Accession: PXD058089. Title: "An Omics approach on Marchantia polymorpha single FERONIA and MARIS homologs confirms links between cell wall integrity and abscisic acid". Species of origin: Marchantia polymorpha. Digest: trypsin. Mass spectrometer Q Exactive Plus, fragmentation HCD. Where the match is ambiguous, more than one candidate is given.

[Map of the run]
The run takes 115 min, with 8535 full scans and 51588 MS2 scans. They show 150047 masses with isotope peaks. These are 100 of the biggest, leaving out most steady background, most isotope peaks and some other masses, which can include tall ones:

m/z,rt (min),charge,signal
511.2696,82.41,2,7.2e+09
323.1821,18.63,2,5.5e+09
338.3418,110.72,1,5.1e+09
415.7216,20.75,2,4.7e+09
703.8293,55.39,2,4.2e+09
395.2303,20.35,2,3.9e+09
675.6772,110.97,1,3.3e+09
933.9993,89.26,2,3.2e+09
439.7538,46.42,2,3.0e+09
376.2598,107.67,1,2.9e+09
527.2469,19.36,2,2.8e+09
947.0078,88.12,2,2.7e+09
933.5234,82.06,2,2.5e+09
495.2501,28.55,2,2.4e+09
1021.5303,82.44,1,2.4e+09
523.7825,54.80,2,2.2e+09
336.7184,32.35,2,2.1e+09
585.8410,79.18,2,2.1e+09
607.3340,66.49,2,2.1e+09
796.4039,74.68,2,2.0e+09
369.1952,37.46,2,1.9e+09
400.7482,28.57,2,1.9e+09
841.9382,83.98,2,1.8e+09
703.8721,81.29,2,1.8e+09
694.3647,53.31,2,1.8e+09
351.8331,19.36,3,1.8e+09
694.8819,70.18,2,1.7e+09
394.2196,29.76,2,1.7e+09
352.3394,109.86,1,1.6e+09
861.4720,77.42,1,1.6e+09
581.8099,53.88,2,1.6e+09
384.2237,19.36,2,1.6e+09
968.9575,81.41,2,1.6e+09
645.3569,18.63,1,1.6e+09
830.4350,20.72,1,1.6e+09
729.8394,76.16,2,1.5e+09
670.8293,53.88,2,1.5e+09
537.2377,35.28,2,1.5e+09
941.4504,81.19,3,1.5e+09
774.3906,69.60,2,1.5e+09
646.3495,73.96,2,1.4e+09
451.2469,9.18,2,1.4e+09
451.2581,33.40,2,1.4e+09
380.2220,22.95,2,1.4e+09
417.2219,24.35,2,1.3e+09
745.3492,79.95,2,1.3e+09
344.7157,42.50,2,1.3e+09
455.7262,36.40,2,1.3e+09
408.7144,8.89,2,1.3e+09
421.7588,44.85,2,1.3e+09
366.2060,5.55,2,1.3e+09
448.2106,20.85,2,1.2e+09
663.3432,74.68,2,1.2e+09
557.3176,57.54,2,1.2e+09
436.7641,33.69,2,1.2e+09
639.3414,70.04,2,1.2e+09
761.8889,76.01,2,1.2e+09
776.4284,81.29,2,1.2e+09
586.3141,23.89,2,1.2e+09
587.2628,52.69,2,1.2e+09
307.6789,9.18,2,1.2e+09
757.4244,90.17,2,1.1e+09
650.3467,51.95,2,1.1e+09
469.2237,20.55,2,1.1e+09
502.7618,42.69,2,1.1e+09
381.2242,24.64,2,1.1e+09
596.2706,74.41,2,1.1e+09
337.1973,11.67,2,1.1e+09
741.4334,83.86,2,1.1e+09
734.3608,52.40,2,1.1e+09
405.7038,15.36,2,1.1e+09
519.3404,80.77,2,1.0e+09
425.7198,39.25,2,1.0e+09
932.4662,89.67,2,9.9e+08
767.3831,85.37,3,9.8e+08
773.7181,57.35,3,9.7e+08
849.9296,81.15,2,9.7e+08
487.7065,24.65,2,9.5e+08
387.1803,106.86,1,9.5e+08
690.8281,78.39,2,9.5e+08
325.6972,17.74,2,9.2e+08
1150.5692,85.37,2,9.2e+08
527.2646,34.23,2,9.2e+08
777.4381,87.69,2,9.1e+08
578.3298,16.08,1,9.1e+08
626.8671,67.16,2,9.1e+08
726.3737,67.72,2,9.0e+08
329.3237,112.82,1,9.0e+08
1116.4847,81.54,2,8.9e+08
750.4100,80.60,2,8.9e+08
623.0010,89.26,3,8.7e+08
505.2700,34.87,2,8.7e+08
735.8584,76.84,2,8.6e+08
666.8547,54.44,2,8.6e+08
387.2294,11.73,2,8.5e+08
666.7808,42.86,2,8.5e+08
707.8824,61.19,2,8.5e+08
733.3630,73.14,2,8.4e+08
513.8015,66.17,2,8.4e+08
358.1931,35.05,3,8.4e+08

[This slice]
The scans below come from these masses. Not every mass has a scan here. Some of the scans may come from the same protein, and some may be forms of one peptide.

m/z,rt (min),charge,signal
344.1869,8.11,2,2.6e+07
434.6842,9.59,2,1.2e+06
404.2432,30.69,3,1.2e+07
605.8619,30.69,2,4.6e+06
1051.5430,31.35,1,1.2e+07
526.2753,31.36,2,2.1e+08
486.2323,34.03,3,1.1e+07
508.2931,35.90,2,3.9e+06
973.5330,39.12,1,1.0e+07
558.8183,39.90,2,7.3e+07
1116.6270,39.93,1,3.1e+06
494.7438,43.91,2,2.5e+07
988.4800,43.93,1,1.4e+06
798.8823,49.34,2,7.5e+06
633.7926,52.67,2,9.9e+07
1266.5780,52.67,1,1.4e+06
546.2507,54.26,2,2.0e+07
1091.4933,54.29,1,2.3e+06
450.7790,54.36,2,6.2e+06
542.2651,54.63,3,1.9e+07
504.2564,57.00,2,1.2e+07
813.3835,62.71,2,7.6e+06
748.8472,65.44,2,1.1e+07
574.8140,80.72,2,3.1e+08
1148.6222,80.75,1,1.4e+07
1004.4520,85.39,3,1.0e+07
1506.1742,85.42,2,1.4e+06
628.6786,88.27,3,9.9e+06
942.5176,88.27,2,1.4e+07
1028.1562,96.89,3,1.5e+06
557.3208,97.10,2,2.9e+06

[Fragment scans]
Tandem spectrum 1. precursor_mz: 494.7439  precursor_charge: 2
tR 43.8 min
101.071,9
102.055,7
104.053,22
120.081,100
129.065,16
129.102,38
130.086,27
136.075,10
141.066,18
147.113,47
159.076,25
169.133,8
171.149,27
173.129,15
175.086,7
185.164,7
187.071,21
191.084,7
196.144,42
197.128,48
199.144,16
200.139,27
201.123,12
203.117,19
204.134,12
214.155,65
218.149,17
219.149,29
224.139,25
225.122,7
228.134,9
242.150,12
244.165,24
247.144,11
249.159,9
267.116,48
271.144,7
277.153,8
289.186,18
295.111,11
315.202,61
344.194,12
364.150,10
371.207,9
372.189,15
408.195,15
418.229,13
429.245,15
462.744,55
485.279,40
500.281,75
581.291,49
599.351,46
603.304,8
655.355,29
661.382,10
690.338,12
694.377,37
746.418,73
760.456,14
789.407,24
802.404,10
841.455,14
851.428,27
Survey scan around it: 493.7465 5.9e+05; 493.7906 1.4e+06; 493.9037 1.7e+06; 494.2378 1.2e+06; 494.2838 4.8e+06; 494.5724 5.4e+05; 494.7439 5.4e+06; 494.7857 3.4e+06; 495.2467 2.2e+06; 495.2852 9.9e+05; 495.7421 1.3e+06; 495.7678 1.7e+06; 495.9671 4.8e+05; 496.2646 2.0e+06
Peak labels: 147.11: y1 | 218.15: y2 | 289.19: y3 | 418.23: y4 | 581.29: y5 | 694.38: y6 | 295.11: b2 | 408.20: b3 | 129.10: y1-H2O | 130.09: y1-NH3 | 200.14: y2-H2O | 201.12: y2-NH3 | 344.19: b3-CH4SO | 267.12: a2 | 462.74: precursor-CH4SO++ | 364.15: int. YEA | 102.06: imm. E | 104.05: imm. M | 120.08: imm. F | 136.08: imm. Y
Candidates:
1. M(ox)FIYEAAK, probability 0.99
Protein: aconitate hydratase (AXG93_1409s1050, A0A176WHX0)

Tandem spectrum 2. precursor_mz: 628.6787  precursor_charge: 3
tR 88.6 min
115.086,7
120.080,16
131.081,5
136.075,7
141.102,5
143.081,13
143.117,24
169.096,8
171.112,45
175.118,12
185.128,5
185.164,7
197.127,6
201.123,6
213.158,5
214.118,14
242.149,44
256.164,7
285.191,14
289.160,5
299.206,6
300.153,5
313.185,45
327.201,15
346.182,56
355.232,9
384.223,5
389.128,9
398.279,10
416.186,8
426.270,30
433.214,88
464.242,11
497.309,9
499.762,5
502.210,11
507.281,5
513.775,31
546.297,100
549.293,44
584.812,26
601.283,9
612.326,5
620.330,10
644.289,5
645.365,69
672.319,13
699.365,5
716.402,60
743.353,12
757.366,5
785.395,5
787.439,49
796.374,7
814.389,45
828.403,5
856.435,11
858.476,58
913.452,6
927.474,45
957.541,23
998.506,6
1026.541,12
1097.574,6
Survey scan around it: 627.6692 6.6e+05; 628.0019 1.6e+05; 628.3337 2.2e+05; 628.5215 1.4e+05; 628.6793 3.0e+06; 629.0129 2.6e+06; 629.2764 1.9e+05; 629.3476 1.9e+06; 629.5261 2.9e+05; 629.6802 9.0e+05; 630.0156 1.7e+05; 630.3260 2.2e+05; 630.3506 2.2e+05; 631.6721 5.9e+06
Peak labels: 175.12: y1 | 289.16: y2 | 346.18: y3 | 433.21: y4 | 546.30: y5 | 645.37: y6 | 716.40: y7 | 787.44: y8 | 858.48: y9 | 957.54: y10 | 171.11: b2 | 242.15: b3 | 313.19: b4 | 426.27: b5 | 497.31: b6 | 612.33: b7 | 699.37: b8 | 814.39: b9 | 927.47: b10 | 1026.54: b11 | 1097.57: b12 | 416.19: y4-NH3 | 584.81: y12-NH3++ | 796.37: b9-H2O | 143.12: a2 | 285.19: a4 | 115.09: int. AA-CO | 143.08: int. AA | 185.13: int. AI | 185.16: int. IV-CO | 201.12: int. LS | 213.16: int. IV | 214.12: int. AAA | 256.16: int. AAI | 300.15: int. IAD | 327.20: int. AAAI | 355.23: int. IVAA | 389.13: int. ADSD
Candidates:
1. VAAAIADSDIVAAAVLSGNR, probability 0.99
Protein: aconitate hydratase (AXG93_1409s1050, A0A176WHX0)

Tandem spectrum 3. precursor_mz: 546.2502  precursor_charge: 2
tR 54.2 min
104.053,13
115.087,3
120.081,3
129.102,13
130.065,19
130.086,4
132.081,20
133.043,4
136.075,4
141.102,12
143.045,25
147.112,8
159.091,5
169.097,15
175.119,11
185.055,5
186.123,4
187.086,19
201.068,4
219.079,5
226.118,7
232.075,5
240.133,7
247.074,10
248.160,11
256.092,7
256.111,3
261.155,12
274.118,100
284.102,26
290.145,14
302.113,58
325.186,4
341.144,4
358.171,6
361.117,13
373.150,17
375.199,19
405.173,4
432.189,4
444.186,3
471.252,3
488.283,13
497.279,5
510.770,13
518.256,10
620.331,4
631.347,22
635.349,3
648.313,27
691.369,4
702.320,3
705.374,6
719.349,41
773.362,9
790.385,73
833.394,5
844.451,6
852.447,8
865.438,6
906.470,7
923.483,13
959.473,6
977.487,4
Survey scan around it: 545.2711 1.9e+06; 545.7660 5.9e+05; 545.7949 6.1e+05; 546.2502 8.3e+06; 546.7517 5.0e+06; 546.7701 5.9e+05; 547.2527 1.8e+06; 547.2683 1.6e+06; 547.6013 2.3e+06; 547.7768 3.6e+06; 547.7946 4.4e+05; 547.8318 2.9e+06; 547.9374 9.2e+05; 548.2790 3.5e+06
Peak labels: 147.11: y1 | 261.16: y2 | 375.20: y3 | 488.28: y4 | 648.31: y5 | 719.35: y6 | 790.39: y7 | 302.11: b2 | 373.15: b3 | 444.19: b4 | 129.10: y1-H2O | 130.09: y1-NH3 | 358.17: y3-NH3 | 471.25: y4-NH3 | 702.32: y6-NH3 | 773.36: y7-NH3 | 284.10: b2-H2O | 274.12: a2 | 232.08: int. AC(cam) | 133.04: imm. C(cam) | 159.09: imm. W
Candidates:
1. DWAAC(cam)LNNK, probability 0.99
Protein: aconitate hydratase (AXG93_1409s1050, A0A176WHX0)

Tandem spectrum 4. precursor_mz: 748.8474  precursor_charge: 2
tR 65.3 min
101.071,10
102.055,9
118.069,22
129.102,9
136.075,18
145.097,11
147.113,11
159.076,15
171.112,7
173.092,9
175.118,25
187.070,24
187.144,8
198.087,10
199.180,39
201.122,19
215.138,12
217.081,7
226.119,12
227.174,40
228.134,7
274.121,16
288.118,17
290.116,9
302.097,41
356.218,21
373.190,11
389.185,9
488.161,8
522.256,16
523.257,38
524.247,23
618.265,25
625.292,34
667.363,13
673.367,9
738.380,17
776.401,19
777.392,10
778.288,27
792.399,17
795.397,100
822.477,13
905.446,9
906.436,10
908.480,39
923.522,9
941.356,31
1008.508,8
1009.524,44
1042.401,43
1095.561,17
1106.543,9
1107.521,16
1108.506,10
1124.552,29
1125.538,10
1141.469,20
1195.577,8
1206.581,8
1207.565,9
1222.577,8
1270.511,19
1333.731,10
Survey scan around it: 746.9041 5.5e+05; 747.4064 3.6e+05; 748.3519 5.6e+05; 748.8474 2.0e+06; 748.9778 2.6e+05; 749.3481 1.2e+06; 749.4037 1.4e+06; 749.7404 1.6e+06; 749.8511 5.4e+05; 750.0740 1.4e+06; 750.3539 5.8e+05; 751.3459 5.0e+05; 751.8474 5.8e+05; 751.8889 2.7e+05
Peak labels: 175.12: y1 | 524.25: y4 | 625.29: y5 | 738.38: y6 | 795.40: y7 | 908.48: y8 | 1009.52: y9 | 1124.55: y10 | 187.07: b2 | 302.10: b3 | 488.16: b5 | 777.39: y7-H2O | 1106.54: y10-H2O | 1107.52: y10-NH3 | 159.08: a2 | 288.12: int. ADT | 102.06: imm. E | 136.08: imm. Y
Candidates:
1. GEDADTLGLTGYER, probability 0.99
Protein: aconitate hydratase (AXG93_1409s1050, A0A176WHX0)

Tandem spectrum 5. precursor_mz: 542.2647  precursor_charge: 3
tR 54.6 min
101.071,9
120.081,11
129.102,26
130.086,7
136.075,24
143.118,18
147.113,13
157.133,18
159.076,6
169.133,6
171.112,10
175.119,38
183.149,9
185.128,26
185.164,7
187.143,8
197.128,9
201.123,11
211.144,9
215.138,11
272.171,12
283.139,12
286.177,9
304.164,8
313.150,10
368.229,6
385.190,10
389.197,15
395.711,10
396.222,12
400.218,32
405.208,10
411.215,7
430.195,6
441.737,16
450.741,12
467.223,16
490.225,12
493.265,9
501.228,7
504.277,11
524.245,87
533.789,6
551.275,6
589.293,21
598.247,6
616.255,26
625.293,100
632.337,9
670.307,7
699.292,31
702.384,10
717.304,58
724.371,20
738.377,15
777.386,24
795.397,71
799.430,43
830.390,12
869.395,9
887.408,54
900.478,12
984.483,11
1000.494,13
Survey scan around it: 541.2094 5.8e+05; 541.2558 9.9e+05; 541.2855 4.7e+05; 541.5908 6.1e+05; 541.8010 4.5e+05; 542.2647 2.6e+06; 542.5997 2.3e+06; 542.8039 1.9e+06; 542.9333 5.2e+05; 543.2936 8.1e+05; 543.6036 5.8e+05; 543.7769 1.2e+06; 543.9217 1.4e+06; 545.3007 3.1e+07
Relative to scan 4, the neutral mass is about 128.09 Da heavier. Recurring here: scan 4's y1, y4, y5, y6 and y7. Moved by the same mass: scan 4's b3 to 430.20 (b4 here), b5 to 616.26 (b6 here).
Peak labels: 175.12: y1 | 304.16: y2 | 467.22: y3 | 524.25: y4 | 625.29: y5 | 313.15: y5++ | 738.38: y6 | 795.40: y7 | 430.20: b4 | 501.23: b5 | 616.26: b6 | 717.30: b7 | 830.39: b8 | 887.41: b9 | 1000.49: b10 | 551.28: b11++ | 777.39: y7-H2O | 389.20: y7-H2O++ | 589.29: y11-H2O++ | 598.25: b6-H2O | 699.29: b7-H2O | 869.40: b9-H2O | 143.12: int. LG-CO | 159.08: int. TG | 171.11: int. LG | 187.14: int. TL-CO | 197.13: int. TL-H2O | 215.14: int. TL | 136.08: imm. Y
Candidates:
1. KGEDADTLGLTGYER, probability 0.99
Protein: aconitate hydratase (AXG93_1409s1050, A0A176WHX0)
Looks chimeric with: ALTPLVAEDR (2+), giving 185.13: b2 | 286.18: b3 | 490.23: y4 | 799.43: y7 | 900.48: y8

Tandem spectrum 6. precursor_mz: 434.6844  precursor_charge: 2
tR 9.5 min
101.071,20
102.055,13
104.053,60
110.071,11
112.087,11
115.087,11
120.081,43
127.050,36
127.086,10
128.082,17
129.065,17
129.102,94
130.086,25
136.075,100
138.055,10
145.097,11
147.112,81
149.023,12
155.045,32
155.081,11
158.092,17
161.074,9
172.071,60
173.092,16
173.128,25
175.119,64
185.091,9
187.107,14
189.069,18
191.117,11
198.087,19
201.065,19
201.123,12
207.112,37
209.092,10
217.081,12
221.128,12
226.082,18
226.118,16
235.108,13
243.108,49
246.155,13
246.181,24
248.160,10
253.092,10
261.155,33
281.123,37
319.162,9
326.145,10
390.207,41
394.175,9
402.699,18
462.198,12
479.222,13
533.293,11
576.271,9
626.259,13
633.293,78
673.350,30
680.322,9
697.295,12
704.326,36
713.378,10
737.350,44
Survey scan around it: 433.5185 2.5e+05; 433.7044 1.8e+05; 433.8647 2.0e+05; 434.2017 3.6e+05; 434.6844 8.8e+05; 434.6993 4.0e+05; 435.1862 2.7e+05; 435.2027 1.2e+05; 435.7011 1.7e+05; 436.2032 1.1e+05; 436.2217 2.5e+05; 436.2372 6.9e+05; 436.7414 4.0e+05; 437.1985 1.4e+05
Peak labels: 147.11: y1 | 261.16: y2 | 479.22: y3 | 626.26: y4 | 697.30: y5 | 172.07: b2 | 243.11: b3 | 129.10: y1-H2O | 130.09: y1-NH3 | 462.20: y3-NH3 | 633.29: y5-CH4SO | 155.05: b2-NH3 | 226.08: b3-NH3 | 326.15: b4-CH4SO | 104.05: imm. M
Candidates:
1. GNAM(ox)W(diox)NK, probability 0.90
Protein: aconitate hydratase (AXG93_1409s1050, A0A176WHX0)

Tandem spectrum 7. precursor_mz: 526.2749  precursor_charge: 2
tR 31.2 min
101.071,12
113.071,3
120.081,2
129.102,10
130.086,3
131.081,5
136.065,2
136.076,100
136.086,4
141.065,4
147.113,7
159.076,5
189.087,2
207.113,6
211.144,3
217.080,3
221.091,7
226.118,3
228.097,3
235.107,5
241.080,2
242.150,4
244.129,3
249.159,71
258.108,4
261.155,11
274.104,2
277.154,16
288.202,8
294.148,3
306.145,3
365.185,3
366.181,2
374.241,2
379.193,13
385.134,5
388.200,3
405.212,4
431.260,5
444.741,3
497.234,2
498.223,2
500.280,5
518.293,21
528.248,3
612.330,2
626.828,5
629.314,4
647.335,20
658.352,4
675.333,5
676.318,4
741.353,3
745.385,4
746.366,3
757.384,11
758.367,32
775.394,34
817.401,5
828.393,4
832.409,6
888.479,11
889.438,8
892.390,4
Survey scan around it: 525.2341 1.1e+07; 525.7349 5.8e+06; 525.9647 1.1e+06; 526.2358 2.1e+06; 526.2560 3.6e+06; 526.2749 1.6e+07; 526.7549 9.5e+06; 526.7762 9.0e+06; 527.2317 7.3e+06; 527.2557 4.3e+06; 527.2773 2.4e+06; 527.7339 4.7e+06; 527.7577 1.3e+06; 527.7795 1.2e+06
Peak labels: 147.11: y1 | 261.16: y2 | 374.24: y3 | 431.26: y4 | 518.29: y5 | 647.34: y6 | 775.39: y7 | 388.20: y7++ | 888.48: y8 | 444.74: y8++ | 277.15: b2 | 405.21: b3 | 129.10: y1-H2O | 130.09: y1-NH3 | 244.13: y2-NH3 | 500.28: y5-H2O | 757.38: y7-H2O | 758.37: y7-NH3 | 379.19: y7-H2O++ | 249.16: a2 | 189.09: int. ES-CO | 217.08: int. ES | 242.15: int. LQ | 258.11: int. QE | 274.10: int. ESG | 101.07: imm. Q | 136.08: imm. Y
Candidates:
1. YLQESGLNK, probability 0.99
Protein: aconitate hydratase (AXG93_1409s1050, A0A176WHX0)

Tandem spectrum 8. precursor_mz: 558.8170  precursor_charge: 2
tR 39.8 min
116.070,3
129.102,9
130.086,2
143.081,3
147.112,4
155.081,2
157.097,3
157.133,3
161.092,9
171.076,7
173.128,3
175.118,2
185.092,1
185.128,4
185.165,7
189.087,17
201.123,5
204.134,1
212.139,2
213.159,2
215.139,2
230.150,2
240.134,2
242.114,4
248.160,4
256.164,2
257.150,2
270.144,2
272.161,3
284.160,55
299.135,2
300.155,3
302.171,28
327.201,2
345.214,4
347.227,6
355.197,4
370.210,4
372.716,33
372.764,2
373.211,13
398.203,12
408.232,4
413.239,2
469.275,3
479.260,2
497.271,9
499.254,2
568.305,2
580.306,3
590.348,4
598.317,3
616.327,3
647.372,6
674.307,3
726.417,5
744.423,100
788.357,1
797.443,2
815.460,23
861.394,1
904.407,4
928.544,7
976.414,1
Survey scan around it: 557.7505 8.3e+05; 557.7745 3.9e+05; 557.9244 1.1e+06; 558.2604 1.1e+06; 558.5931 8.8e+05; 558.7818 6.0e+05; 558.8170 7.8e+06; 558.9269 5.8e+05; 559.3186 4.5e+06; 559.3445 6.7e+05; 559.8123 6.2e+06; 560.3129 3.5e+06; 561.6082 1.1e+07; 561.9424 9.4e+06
Peak labels: 147.11: y1 | 248.16: y2 | 347.23: y3 | 590.35: y6 | 647.37: y7 | 744.42: y8 | 372.72: y8++ | 815.46: y9 | 408.23: y9++ | 928.54: y10 | 189.09: b2 | 302.17: b3 | 373.21: b4 | 129.10: y1-H2O | 130.09: y1-NH3 | 230.15: y2-H2O | 726.42: y8-H2O | 797.44: y9-H2O | 171.08: b2-H2O | 284.16: b3-H2O | 355.20: b4-H2O | 161.09: a2 | 345.21: a4 | 155.08: int. PG | 157.10: int. GV | 157.13: int. LA-CO | 173.13: int. SL-CO | 185.13: int. LA | 201.12: int. SL | 242.11: int. PGS | 256.16: int. GVV | 272.16: int. SLA | 299.14: int. PGSG | 398.20: int. PGSGV | 497.27: int. PGSGVV
Candidates:
1. TSLAPGSGVVTK, probability 0.99
Protein: aconitate hydratase (AXG93_1409s1050, A0A176WHX0)

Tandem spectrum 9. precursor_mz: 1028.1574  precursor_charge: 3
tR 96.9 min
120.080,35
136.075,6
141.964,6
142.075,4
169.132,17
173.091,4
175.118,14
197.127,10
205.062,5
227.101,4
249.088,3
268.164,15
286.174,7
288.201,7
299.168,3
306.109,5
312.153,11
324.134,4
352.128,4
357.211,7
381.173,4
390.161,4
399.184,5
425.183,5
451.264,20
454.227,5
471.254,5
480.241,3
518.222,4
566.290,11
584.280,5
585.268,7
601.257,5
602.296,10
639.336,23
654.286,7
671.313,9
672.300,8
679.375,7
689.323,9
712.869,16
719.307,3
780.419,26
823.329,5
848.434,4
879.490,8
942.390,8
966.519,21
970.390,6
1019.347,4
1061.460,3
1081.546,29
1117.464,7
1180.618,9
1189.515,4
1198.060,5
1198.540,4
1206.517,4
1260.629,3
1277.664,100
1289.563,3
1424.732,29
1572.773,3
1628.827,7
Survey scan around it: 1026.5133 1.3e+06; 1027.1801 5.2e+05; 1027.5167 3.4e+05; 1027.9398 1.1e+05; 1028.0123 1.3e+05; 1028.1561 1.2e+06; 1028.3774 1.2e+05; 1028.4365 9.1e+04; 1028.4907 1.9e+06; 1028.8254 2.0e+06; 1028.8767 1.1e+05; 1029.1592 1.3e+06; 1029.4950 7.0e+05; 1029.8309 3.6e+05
Peak labels: 175.12: y1 | 288.20: y2 | 451.26: y3 | 566.29: y4 | 679.38: y5 | 780.42: y6 | 879.49: y7 | 966.52: y8 | 1081.55: y9 | 1180.62: y10 | 1277.66: y11 | 639.34: y11++ | 1424.73: y12 | 712.87: y12++ | 1628.83: y14 | 173.09: b2 | 286.17: b3 | 357.21: b4 | 471.25: b5 | 602.30: b6 | 689.32: b7 | 1260.63: y11-NH3 | 268.16: b3-H2O | 454.23: b5-NH3 | 584.28: b6-H2O | 585.27: b6-NH3 | 671.31: b7-H2O | 672.30: b7-NH3 | 1061.46: b10-NH3 | 1189.52: b12-NH3 | 1289.56: b13-H2O | 169.13: int. PV-CO | 197.13: int. PV | 205.06: int. M(ox)G | 227.10: int. PE | 249.09: int. TM(ox) | 299.17: int. IAN | 306.11: int. TM(ox)G | 312.15: int. PVD | 352.13: int. M(ox)GF | 390.16: int. PEY | 399.18: int. PVDS | 518.22: int. PEYGA | 120.08: imm. F | 136.08: imm. Y
Candidates:
1. ATIANMSPEYGATM(ox)GFFPVDSVTLDYLR, probability 0.99
Protein: aconitate hydratase (AXG93_1409s1050, A0A176WHX0)

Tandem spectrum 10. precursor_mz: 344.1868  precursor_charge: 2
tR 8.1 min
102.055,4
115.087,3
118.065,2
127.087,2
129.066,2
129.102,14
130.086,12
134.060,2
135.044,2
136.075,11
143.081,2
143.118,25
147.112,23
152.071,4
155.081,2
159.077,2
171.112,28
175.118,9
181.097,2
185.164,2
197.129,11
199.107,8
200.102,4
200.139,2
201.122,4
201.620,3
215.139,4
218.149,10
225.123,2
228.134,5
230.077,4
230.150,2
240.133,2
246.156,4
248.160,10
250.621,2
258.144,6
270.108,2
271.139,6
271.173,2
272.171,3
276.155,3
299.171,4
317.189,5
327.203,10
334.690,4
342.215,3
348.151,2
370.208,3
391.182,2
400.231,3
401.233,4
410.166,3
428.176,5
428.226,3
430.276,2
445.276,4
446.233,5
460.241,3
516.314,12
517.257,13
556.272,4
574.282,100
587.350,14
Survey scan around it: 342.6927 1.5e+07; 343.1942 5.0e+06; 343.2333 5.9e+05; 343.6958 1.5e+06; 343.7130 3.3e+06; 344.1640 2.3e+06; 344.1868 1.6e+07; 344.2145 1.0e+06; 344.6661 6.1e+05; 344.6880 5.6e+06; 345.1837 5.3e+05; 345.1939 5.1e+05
Peak labels: 147.11: y1 | 248.16: y2 | 460.24: y4 | 517.26: y5 | 574.28: y6 | 171.11: b2 | 228.13: b3 | 129.10: y1-H2O | 130.09: y1-NH3 | 230.15: y2-H2O | 327.20: y3-H2O | 250.62: y5-NH3++ | 556.27: y6-H2O | 143.12: a2 | 200.14: a3 | 181.10: int. PT-H2O | 199.11: int. PT | 230.08: int. GGD | 270.11: int. GDP
Candidates:
1. LGGDPTK, probability 0.80
Protein: aconitate hydratase (AXG93_1409s1050, A0A176WHX0), if the peptide is right

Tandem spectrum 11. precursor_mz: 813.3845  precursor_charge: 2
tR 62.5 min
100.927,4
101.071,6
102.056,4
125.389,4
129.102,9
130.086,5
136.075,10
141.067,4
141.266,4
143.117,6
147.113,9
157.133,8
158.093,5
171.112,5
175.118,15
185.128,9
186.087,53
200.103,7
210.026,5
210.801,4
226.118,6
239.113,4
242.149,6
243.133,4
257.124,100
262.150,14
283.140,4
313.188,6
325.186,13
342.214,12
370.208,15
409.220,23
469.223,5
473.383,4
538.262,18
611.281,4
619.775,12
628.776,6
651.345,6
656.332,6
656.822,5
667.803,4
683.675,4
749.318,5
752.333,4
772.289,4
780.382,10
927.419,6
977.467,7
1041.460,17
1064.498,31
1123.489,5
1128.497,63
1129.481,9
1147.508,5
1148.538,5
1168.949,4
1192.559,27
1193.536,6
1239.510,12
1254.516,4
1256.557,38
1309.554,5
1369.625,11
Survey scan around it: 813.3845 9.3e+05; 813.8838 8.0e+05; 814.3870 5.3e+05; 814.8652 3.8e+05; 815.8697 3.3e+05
Peak labels: 175.12: y1 | 262.15: y2 | 409.22: y3 | 538.26: y4 | 651.35: y5 | 780.38: y6 | 927.42: y7 | 1041.46: y8 | 1128.50: y9 | 1256.56: y10 | 628.78: y10++ | 1369.63: y11 | 186.09: b2 | 257.12: b3 | 370.21: b4 | 977.47: y8-CH4SO | 1064.50: y9-CH4SO | 1192.56: y10-CH4SO | 619.78: y10-H2O++ | 239.11: b3-H2O | 158.09: a2 | 342.21: a4 | 157.13: int. AL-CO | 185.13: int. AL | 242.15: int. LQ | 243.13: int. EL | 313.19: int. ALQ | 101.07: imm. Q | 102.06: imm. E
Candidates:
1. ANALQSNM(ox)ELEFSR, probability 0.99
Protein: aconitate hydratase (AXG93_1409s1050, A0A176WHX0)

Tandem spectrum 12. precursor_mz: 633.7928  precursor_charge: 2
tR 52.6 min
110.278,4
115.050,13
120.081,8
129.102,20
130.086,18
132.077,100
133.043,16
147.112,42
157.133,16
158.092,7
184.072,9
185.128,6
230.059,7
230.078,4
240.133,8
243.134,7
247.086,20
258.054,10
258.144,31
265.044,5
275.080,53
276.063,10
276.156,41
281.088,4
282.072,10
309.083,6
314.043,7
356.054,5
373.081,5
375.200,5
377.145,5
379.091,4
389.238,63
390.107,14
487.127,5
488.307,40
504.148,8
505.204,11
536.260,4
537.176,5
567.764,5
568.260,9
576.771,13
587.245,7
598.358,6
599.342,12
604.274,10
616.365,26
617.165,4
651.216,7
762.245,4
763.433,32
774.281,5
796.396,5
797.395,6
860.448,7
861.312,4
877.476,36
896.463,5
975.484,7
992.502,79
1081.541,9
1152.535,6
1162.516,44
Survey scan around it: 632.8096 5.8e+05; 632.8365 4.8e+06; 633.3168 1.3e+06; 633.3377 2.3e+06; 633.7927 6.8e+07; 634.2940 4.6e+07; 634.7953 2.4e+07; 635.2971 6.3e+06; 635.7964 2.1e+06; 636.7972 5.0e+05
Peak labels: 147.11: y1 | 276.16: y2 | 389.24: y3 | 488.31: y4 | 616.37: y5 | 763.43: y6 | 877.48: y7 | 992.50: y8 | 1152.54: y9 | 576.77: y9++ | 275.08: b2 | 390.11: b3 | 504.15: b4 | 651.22: b5 | 129.10: y1-H2O | 130.09: y1-NH3 | 258.14: y2-H2O | 598.36: y5-H2O | 599.34: y5-NH3 | 860.45: y7-NH3 | 975.48: y8-NH3 | 567.76: y9-H2O++ | 568.26: y9-NH3++ | 258.05: b2-NH3 | 373.08: b3-NH3 | 487.13: b4-NH3 | 762.25: b6-NH3 | 861.31: b7-NH3 | 247.09: a2 | 230.08: int. DN | 243.13: int. LE | 276.06: int. C(cam)D | 375.20: int. FQV | 377.15: int. DNF | 505.20: int. DNFQ | 537.18: int. C(cam)DNF | 120.08: imm. F | 133.04: imm. C(cam)
Candidates:
1. NC(cam)DNFQVLEK, probability 0.99
Protein: aconitate hydratase (AXG93_1409s1050, A0A176WHX0)

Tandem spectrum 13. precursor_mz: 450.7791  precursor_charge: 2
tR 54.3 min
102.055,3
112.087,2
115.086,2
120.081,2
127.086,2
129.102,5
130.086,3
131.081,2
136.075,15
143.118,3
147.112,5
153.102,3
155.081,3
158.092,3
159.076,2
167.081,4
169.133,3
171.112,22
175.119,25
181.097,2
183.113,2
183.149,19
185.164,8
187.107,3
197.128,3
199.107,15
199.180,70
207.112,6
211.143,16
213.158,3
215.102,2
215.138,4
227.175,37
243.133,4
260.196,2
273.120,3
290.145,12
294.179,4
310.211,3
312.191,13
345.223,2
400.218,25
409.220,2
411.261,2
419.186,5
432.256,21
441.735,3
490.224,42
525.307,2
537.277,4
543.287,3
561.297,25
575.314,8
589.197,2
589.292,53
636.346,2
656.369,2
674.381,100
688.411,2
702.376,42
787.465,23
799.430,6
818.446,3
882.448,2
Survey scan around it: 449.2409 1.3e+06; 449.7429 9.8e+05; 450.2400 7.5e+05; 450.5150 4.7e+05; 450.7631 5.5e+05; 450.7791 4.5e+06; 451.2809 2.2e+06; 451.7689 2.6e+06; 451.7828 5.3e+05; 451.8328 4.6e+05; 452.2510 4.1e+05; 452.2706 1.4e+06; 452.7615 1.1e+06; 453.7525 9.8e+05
Peak labels: 175.12: y1 | 345.22: y3 | 432.26: y4 | 561.30: y5 | 674.38: y6 | 787.47: y7 | 227.18: b2 | 158.09: y1-NH3 | 543.29: y5-H2O | 656.37: y6-H2O | 199.18: a2 | 131.08: int. SA-CO | 143.12: int. AV-CO | 159.08: int. SA | 171.11: int. AV | 215.14: int. LE-CO | 243.13: int. LE | 102.06: imm. E | 112.09: imm. R-NH3
Candidates:
1. ILLESAVR, probability 0.75
2. LLIESAVR, probability 0.20
Protein: aconitate hydratase (AXG93_1409s1050, A0A176WHX0)

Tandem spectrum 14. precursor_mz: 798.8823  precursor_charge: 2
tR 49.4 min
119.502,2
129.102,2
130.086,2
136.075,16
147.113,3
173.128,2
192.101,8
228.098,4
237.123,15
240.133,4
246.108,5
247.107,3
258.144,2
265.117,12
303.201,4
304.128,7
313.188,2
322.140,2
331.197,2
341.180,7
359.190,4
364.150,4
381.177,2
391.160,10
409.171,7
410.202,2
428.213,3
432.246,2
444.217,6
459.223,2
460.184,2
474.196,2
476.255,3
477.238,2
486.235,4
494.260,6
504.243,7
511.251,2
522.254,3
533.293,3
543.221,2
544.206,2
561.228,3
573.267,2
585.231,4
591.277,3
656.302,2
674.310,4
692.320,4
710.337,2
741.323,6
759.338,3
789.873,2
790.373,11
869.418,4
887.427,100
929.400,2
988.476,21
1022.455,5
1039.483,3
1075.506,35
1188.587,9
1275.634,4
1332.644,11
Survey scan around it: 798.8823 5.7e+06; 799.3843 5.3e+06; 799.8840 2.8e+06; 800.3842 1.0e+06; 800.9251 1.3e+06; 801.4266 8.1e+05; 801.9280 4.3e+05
Peak labels: 147.11: y1 | 303.20: y3 | 432.25: y4 | 533.29: y5 | 790.37: y7 | 887.43: y8 | 444.22: y8++ | 988.48: y9 | 1075.51: y10 | 1188.59: y11 | 1275.63: y12 | 1332.64: y13 | 265.12: b2 | 322.14: b3 | 409.17: b4 | 522.25: b5 | 710.34: b7 | 129.10: y1-H2O | 130.09: y1-NH3 | 869.42: y8-H2O | 247.11: b2-H2O | 304.13: b3-H2O | 391.16: b4-H2O | 504.24: b5-H2O | 591.28: b6-H2O | 692.32: b7-H2O | 237.12: a2 | 381.18: a4 | 494.26: a5 | 789.87: precursor-H2O++ | 228.10: int. TGS-H2O | 240.13: int. GSL-H2O | 246.11: int. TGS | 258.14: int. GSL | 359.19: int. TGSL | 585.23: int. PPC(cam)TE | 136.08: imm. Y
Candidates:
1. YTGSLSTPPC(cam)TEGVK, probability 0.99
Protein: Alpha-carbonic anhydrase domain-containing protein (MARPO_0008s0109, A0A2R6XMJ8)

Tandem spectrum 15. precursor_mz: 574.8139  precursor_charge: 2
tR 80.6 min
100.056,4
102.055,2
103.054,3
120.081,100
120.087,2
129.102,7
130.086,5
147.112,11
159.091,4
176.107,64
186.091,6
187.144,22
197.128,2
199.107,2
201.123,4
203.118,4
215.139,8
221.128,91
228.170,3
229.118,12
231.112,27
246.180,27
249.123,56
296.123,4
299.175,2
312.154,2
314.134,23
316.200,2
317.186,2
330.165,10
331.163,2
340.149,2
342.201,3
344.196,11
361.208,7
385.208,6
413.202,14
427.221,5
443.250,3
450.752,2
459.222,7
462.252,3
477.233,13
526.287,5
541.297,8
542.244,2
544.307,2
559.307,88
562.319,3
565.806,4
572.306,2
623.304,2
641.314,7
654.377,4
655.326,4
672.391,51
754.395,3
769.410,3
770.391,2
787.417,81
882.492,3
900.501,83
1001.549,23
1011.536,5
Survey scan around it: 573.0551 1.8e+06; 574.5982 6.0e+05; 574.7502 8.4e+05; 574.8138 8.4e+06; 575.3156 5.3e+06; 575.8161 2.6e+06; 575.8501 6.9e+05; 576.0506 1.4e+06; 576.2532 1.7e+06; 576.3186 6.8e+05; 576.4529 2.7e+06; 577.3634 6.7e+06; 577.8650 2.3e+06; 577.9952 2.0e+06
Peak labels: 147.11: y1 | 246.18: y2 | 361.21: y3 | 462.25: y4 | 559.31: y5 | 672.39: y6 | 787.42: y7 | 900.50: y8 | 450.75: y8++ | 1001.55: y9 | 249.12: b2 | 477.23: b4 | 129.10: y1-H2O | 130.09: y1-NH3 | 228.17: y2-H2O | 541.30: y5-H2O | 654.38: y6-H2O | 769.41: y7-H2O | 770.39: y7-NH3 | 385.21: y7-H2O++ | 882.49: y8-H2O | 231.11: b2-H2O | 344.20: b3-H2O | 459.22: b4-H2O | 572.31: b5-H2O | 221.13: a2 | 565.81: precursor-H2O++ | 187.14: int. TI-CO | 197.13: int. TI-H2O | 199.11: int. PT | 201.12: int. ID-CO | 215.14: int. TI | 229.12: int. ID | 296.12: int. PTD-H2O | 312.15: int. TID-H2O | 314.13: int. PTD | 330.17: int. TID | 342.20: int. IDL | 413.20: int. PTDV | 427.22: int. DLPT | 443.25: int. TIDL | 120.08: imm. F
Candidates:
1. FTIDLPTDVK, probability 0.99
Protein: aconitate hydratase (AXG93_1409s1050, A0A176WHX0)

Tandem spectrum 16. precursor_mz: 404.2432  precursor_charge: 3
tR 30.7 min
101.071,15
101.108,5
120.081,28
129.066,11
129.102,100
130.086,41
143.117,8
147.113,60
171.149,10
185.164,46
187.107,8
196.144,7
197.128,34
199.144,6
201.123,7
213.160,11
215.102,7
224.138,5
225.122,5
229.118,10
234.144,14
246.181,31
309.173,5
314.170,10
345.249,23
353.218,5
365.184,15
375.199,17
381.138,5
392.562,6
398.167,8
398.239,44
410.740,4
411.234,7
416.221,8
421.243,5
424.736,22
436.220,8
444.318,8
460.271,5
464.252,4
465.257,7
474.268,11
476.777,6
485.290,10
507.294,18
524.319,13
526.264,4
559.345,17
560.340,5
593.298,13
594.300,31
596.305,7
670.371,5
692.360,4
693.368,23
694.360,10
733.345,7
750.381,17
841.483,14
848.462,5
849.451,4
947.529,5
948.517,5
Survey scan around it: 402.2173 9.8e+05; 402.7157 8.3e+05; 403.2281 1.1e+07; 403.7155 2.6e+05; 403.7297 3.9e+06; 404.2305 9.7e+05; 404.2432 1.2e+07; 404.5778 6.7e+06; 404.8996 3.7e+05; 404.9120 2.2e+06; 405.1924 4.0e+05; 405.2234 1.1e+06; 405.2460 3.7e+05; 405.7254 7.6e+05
Peak labels: 147.11: y1 | 246.18: y2 | 345.25: y3 | 444.32: y4 | 559.35: y5 | 841.48: y8 | 421.24: y8++ | 485.29: y9++ | 524.32: b5 | 129.10: y1-H2O | 130.09: y1-NH3 | 670.37: y6-NH3 | 476.78: y9-NH3++ | 224.14: b2-H2O | 225.12: b2-NH3 | 353.22: b3-NH3 | 507.29: b5-NH3 | 750.38: b7-NH3 | 375.20: b7-H2O++ | 848.46: b8-H2O | 849.45: b8-NH3 | 424.74: b8-H2O++ | 947.53: b9-H2O | 948.52: b9-NH3 | 474.27: b9-H2O++ | 101.07: a1 | 398.24: precursor-H2O+++ | 171.15: int. VV-CO | 187.11: int. DV-CO | 199.14: int. VV | 215.10: int. DV | 314.17: int. DVV | 398.17: int. PGQD | 411.23: int. KPGQ | 596.31: int. PGQDVV | 101.11: imm. K
Candidates:
1. QIKPGQDVVVK, probability 0.99
Protein: aconitate hydratase (AXG93_1409s1050, A0A176WHX0)

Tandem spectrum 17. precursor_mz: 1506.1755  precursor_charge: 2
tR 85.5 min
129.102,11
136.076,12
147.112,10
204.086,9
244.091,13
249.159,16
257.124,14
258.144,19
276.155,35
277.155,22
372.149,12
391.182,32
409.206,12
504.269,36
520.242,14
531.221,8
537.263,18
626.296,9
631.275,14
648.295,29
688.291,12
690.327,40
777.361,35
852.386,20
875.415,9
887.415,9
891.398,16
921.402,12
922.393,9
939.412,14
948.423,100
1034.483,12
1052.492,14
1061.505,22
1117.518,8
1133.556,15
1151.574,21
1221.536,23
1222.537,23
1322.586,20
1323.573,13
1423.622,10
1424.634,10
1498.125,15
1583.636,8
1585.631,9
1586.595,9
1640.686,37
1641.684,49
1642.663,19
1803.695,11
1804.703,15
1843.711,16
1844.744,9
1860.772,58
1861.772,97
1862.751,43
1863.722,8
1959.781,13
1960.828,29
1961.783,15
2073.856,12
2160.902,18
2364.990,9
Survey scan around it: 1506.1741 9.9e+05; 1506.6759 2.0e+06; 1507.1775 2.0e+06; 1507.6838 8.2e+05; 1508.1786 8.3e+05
Peak labels: 147.11: y1 | 276.16: y2 | 391.18: y3 | 504.27: y4 | 690.33: y6 | 777.36: y7 | 891.40: y8 | 948.42: y9 | 1061.51: y10 | 1221.54: y11 | 1322.59: y12 | 1423.62: y13 | 1583.64: y14 | 1640.69: y15 | 1860.77: y17 | 1424.63: y26++ | 277.16: b2 | 520.24: b4 | 648.30: b5 | 852.39: b7 | 939.41: b8 | 1052.49: b9 | 1151.57: b10 | 129.10: y1-H2O | 258.14: y2-H2O | 1843.71: y17-NH3 | 631.28: b5-NH3 | 688.29: b6-NH3 | 921.40: b8-H2O | 922.39: b8-NH3 | 1034.48: b9-H2O | 1133.56: b10-H2O | 249.16: a2 | 244.09: int. DQ | 257.12: int. QQ | 372.15: int. DQQ | 136.08: imm. Y | 1222.54: y11 M+1 | 1641.68: y15 M+1 | 1861.77: y17 M+1
Candidates:
1. YLDQQGFSLVGYGC(cam)TTC(cam)IGNSGELDEK, probability 0.99
Protein: aconitate hydratase (AXG93_1409s1050, A0A176WHX0)

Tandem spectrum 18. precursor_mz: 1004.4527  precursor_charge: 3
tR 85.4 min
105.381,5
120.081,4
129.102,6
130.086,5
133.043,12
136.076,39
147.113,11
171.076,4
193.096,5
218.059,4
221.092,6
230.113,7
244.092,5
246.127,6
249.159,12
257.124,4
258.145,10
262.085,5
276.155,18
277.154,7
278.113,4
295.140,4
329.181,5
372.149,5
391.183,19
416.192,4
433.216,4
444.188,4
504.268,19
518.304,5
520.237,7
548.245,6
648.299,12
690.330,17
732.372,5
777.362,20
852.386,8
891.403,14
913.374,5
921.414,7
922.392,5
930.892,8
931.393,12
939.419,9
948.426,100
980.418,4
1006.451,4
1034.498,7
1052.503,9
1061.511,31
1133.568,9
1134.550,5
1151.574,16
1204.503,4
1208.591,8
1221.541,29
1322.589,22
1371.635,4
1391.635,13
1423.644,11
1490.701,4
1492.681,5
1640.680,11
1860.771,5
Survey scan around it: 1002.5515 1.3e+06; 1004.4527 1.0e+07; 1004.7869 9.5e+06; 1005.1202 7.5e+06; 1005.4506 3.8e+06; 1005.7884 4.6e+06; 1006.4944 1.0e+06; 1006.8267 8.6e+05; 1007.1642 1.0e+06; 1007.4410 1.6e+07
Same neutral mass as scan 17, in a different charge state and at about the same time. The peaks in common include scan 17's y8, y9, y10, y11, y12, y13, y15 and y17.
Peak labels: 147.11: y1 | 276.16: y2 | 391.18: y3 | 504.27: y4 | 690.33: y6 | 777.36: y7 | 891.40: y8 | 948.43: y9 | 1061.51: y10 | 1221.54: y11 | 1322.59: y12 | 1423.64: y13 | 1640.68: y15 | 1860.77: y17 | 930.89: y17++ | 980.42: y18++ | 277.15: b2 | 520.24: b4 | 648.30: b5 | 852.39: b7 | 939.42: b8 | 1052.50: b9 | 1151.57: b10 | 1208.59: b11 | 129.10: y1-H2O | 130.09: y1-NH3 | 258.15: y2-H2O | 931.39: y9-NH3 | 1204.50: y11-NH3 | 921.41: b8-H2O | 922.39: b8-NH3 | 1034.50: b9-H2O | 1133.57: b10-H2O | 1134.55: b10-NH3 | 249.16: a2 | 193.10: int. GY-CO | 218.06: int. GC(cam) | 221.09: int. GY | 244.09: int. DQ | 257.12: int. QQ | 262.09: int. C(cam)T | 278.11: int. GYG | 372.15: int. DQQ | 120.08: imm. F | 133.04: imm. C(cam) | 136.08: imm. Y
Candidates:
1. YLDQQGFSLVGYGC(cam)TTC(cam)IGNSGELDEK, probability 0.99
Protein: aconitate hydratase (AXG93_1409s1050, A0A176WHX0)

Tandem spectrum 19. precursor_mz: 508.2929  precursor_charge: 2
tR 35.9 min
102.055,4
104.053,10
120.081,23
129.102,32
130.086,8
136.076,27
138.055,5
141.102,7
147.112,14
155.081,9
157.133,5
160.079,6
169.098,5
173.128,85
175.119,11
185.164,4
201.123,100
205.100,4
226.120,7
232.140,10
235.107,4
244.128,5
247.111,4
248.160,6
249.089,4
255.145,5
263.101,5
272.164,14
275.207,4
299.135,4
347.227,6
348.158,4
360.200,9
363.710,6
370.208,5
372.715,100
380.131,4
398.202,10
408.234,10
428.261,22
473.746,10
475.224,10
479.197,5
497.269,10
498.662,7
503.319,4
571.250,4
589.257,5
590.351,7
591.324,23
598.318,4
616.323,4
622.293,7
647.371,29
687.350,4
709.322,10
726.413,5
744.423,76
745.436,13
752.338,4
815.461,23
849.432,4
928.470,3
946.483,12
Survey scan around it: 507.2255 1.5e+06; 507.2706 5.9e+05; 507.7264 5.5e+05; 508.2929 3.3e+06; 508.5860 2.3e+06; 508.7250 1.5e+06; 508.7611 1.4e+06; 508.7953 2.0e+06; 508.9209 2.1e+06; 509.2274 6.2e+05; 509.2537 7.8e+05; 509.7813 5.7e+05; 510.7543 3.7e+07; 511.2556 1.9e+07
Against scan 8, the neutral mass is about 101.05 Da lighter. Recurring here: that scan's y2, y3, y6, y7, y8, y8++, y9 and y9++. Moved by the same mass: that scan's b3 to 201.12 (b2 here).
Peak labels: 147.11: y1 | 248.16: y2 | 347.23: y3 | 503.32: y5 | 590.35: y6 | 647.37: y7 | 744.42: y8 | 372.72: y8++ | 815.46: y9 | 408.23: y9++ | 201.12: b2 | 129.10: y1-H2O | 130.09: y1-NH3 | 726.41: y8-H2O | 363.71: y8-H2O++ | 173.13: a2 | 141.10: int. AP-CO | 155.08: int. PG | 169.10: int. AP | 226.12: int. APG | 244.13: int. SGV | 299.14: int. PGSG | 398.20: int. PGSGV | 497.27: int. PGSGVV
Candidates:
1. SLAPGSGVVTK, probability 0.99
Protein: aconitate hydratase (AXG93_1409s1050, A0A176WHX0)

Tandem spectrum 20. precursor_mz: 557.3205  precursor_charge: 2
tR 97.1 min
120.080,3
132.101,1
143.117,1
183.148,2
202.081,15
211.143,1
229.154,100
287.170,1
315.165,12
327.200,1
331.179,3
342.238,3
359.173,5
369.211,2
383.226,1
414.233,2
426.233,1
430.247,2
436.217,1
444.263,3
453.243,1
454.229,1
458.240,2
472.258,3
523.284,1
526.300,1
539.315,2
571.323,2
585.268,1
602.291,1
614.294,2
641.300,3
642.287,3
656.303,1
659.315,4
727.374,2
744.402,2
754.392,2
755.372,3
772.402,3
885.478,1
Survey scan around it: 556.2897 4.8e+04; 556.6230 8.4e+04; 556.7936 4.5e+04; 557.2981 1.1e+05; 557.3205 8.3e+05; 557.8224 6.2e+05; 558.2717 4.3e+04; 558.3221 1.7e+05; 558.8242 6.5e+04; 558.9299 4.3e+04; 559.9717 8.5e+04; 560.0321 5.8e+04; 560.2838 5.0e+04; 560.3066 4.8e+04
Peak labels: 132.10: y1 | 229.15: y2 | 342.24: y3 | 202.08: b2 | 315.17: b3 | 414.23: b4 | 602.29: b6 | 659.32: b7 | 772.40: b8 | 885.48: b9 | 211.14: y2-H2O | 453.24: b5-H2O | 454.23: b5-NH3 | 585.27: b6-NH3 | 641.30: b7-H2O | 642.29: b7-NH3 | 754.39: b8-H2O | 755.37: b8-NH3 | 287.17: a3 | 744.40: a8 | 327.20: int. NLV | 359.17: int. GMGI
Candidates:
1. SNLVGMGIIPL, probability 0.99
Protein: aconitate hydratase (AXG93_1409s1050, A0A176WHX0)

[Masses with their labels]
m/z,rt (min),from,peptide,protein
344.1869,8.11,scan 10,LGGDPTK (uncertain),"aconitate hydratase (A0A176WHX0), if the peptide is right"
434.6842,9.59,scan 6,GNAM(ox)W(diox)NK,aconitate hydratase (A0A176WHX0)
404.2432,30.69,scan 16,QIKPGQDVVVK,aconitate hydratase (A0A176WHX0)
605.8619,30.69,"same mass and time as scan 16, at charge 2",QIKPGQDVVVK,aconitate hydratase (A0A176WHX0)
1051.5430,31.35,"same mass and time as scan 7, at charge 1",YLQESGLNK,aconitate hydratase (A0A176WHX0)
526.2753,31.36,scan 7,YLQESGLNK,aconitate hydratase (A0A176WHX0)
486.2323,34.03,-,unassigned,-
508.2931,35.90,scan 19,SLAPGSGVVTK,aconitate hydratase (A0A176WHX0)
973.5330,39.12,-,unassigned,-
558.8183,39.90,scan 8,TSLAPGSGVVTK,aconitate hydratase (A0A176WHX0)
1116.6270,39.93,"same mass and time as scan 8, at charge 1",TSLAPGSGVVTK,aconitate hydratase (A0A176WHX0)
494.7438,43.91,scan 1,M(ox)FIYEAAK,aconitate hydratase (A0A176WHX0)
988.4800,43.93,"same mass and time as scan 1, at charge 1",M(ox)FIYEAAK,aconitate hydratase (A0A176WHX0)
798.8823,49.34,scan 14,YTGSLSTPPC(cam)TEGVK,Alpha-carbonic anhydrase domain-containing protein (A0A2R6XMJ8)
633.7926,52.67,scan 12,NC(cam)DNFQVLEK,aconitate hydratase (A0A176WHX0)
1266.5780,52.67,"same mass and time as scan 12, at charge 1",NC(cam)DNFQVLEK,aconitate hydratase (A0A176WHX0)
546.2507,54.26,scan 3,DWAAC(cam)LNNK,aconitate hydratase (A0A176WHX0)
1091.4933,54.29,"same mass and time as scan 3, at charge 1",DWAAC(cam)LNNK,aconitate hydratase (A0A176WHX0)
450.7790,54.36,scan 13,ILLESAVR (I or L uncertain),aconitate hydratase (A0A176WHX0)
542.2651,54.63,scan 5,KGEDADTLGLTGYER,aconitate hydratase (A0A176WHX0)
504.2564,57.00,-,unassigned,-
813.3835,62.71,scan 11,ANALQSNM(ox)ELEFSR,aconitate hydratase (A0A176WHX0)
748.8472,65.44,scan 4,GEDADTLGLTGYER,aconitate hydratase (A0A176WHX0)
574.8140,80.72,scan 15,FTIDLPTDVK,aconitate hydratase (A0A176WHX0)
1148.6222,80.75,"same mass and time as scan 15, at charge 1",FTIDLPTDVK,aconitate hydratase (A0A176WHX0)
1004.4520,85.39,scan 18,YLDQQGFSLVGYGC(cam)TTC(cam)IGNSGELDEK,aconitate hydratase (A0A176WHX0)
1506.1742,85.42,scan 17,YLDQQGFSLVGYGC(cam)TTC(cam)IGNSGELDEK,aconitate hydratase (A0A176WHX0)
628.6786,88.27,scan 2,VAAAIADSDIVAAAVLSGNR,aconitate hydratase (A0A176WHX0)
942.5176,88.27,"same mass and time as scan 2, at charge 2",VAAAIADSDIVAAAVLSGNR,aconitate hydratase (A0A176WHX0)
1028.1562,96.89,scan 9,ATIANMSPEYGATM(ox)GFFPVDSVTLDYLR,aconitate hydratase (A0A176WHX0)
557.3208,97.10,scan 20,SNLVGMGIIPL,aconitate hydratase (A0A176WHX0)

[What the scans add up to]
- Scans 1, 2, 3, 4, 5, 6, 7, 8, 9, 11, 12, 13, 15, 16, 17, 18, 19 and 20: 17 peptides of aconitate hydratase (AXG93_1409s1050, A0A176WHX0). These scans cover residues 279-296, 374-387, 532-559, 626-634, 707-774, 857-863, 989-996, 1045-1055 and 1059-1094 of its 1132 residues. Scan 10 may belong here too.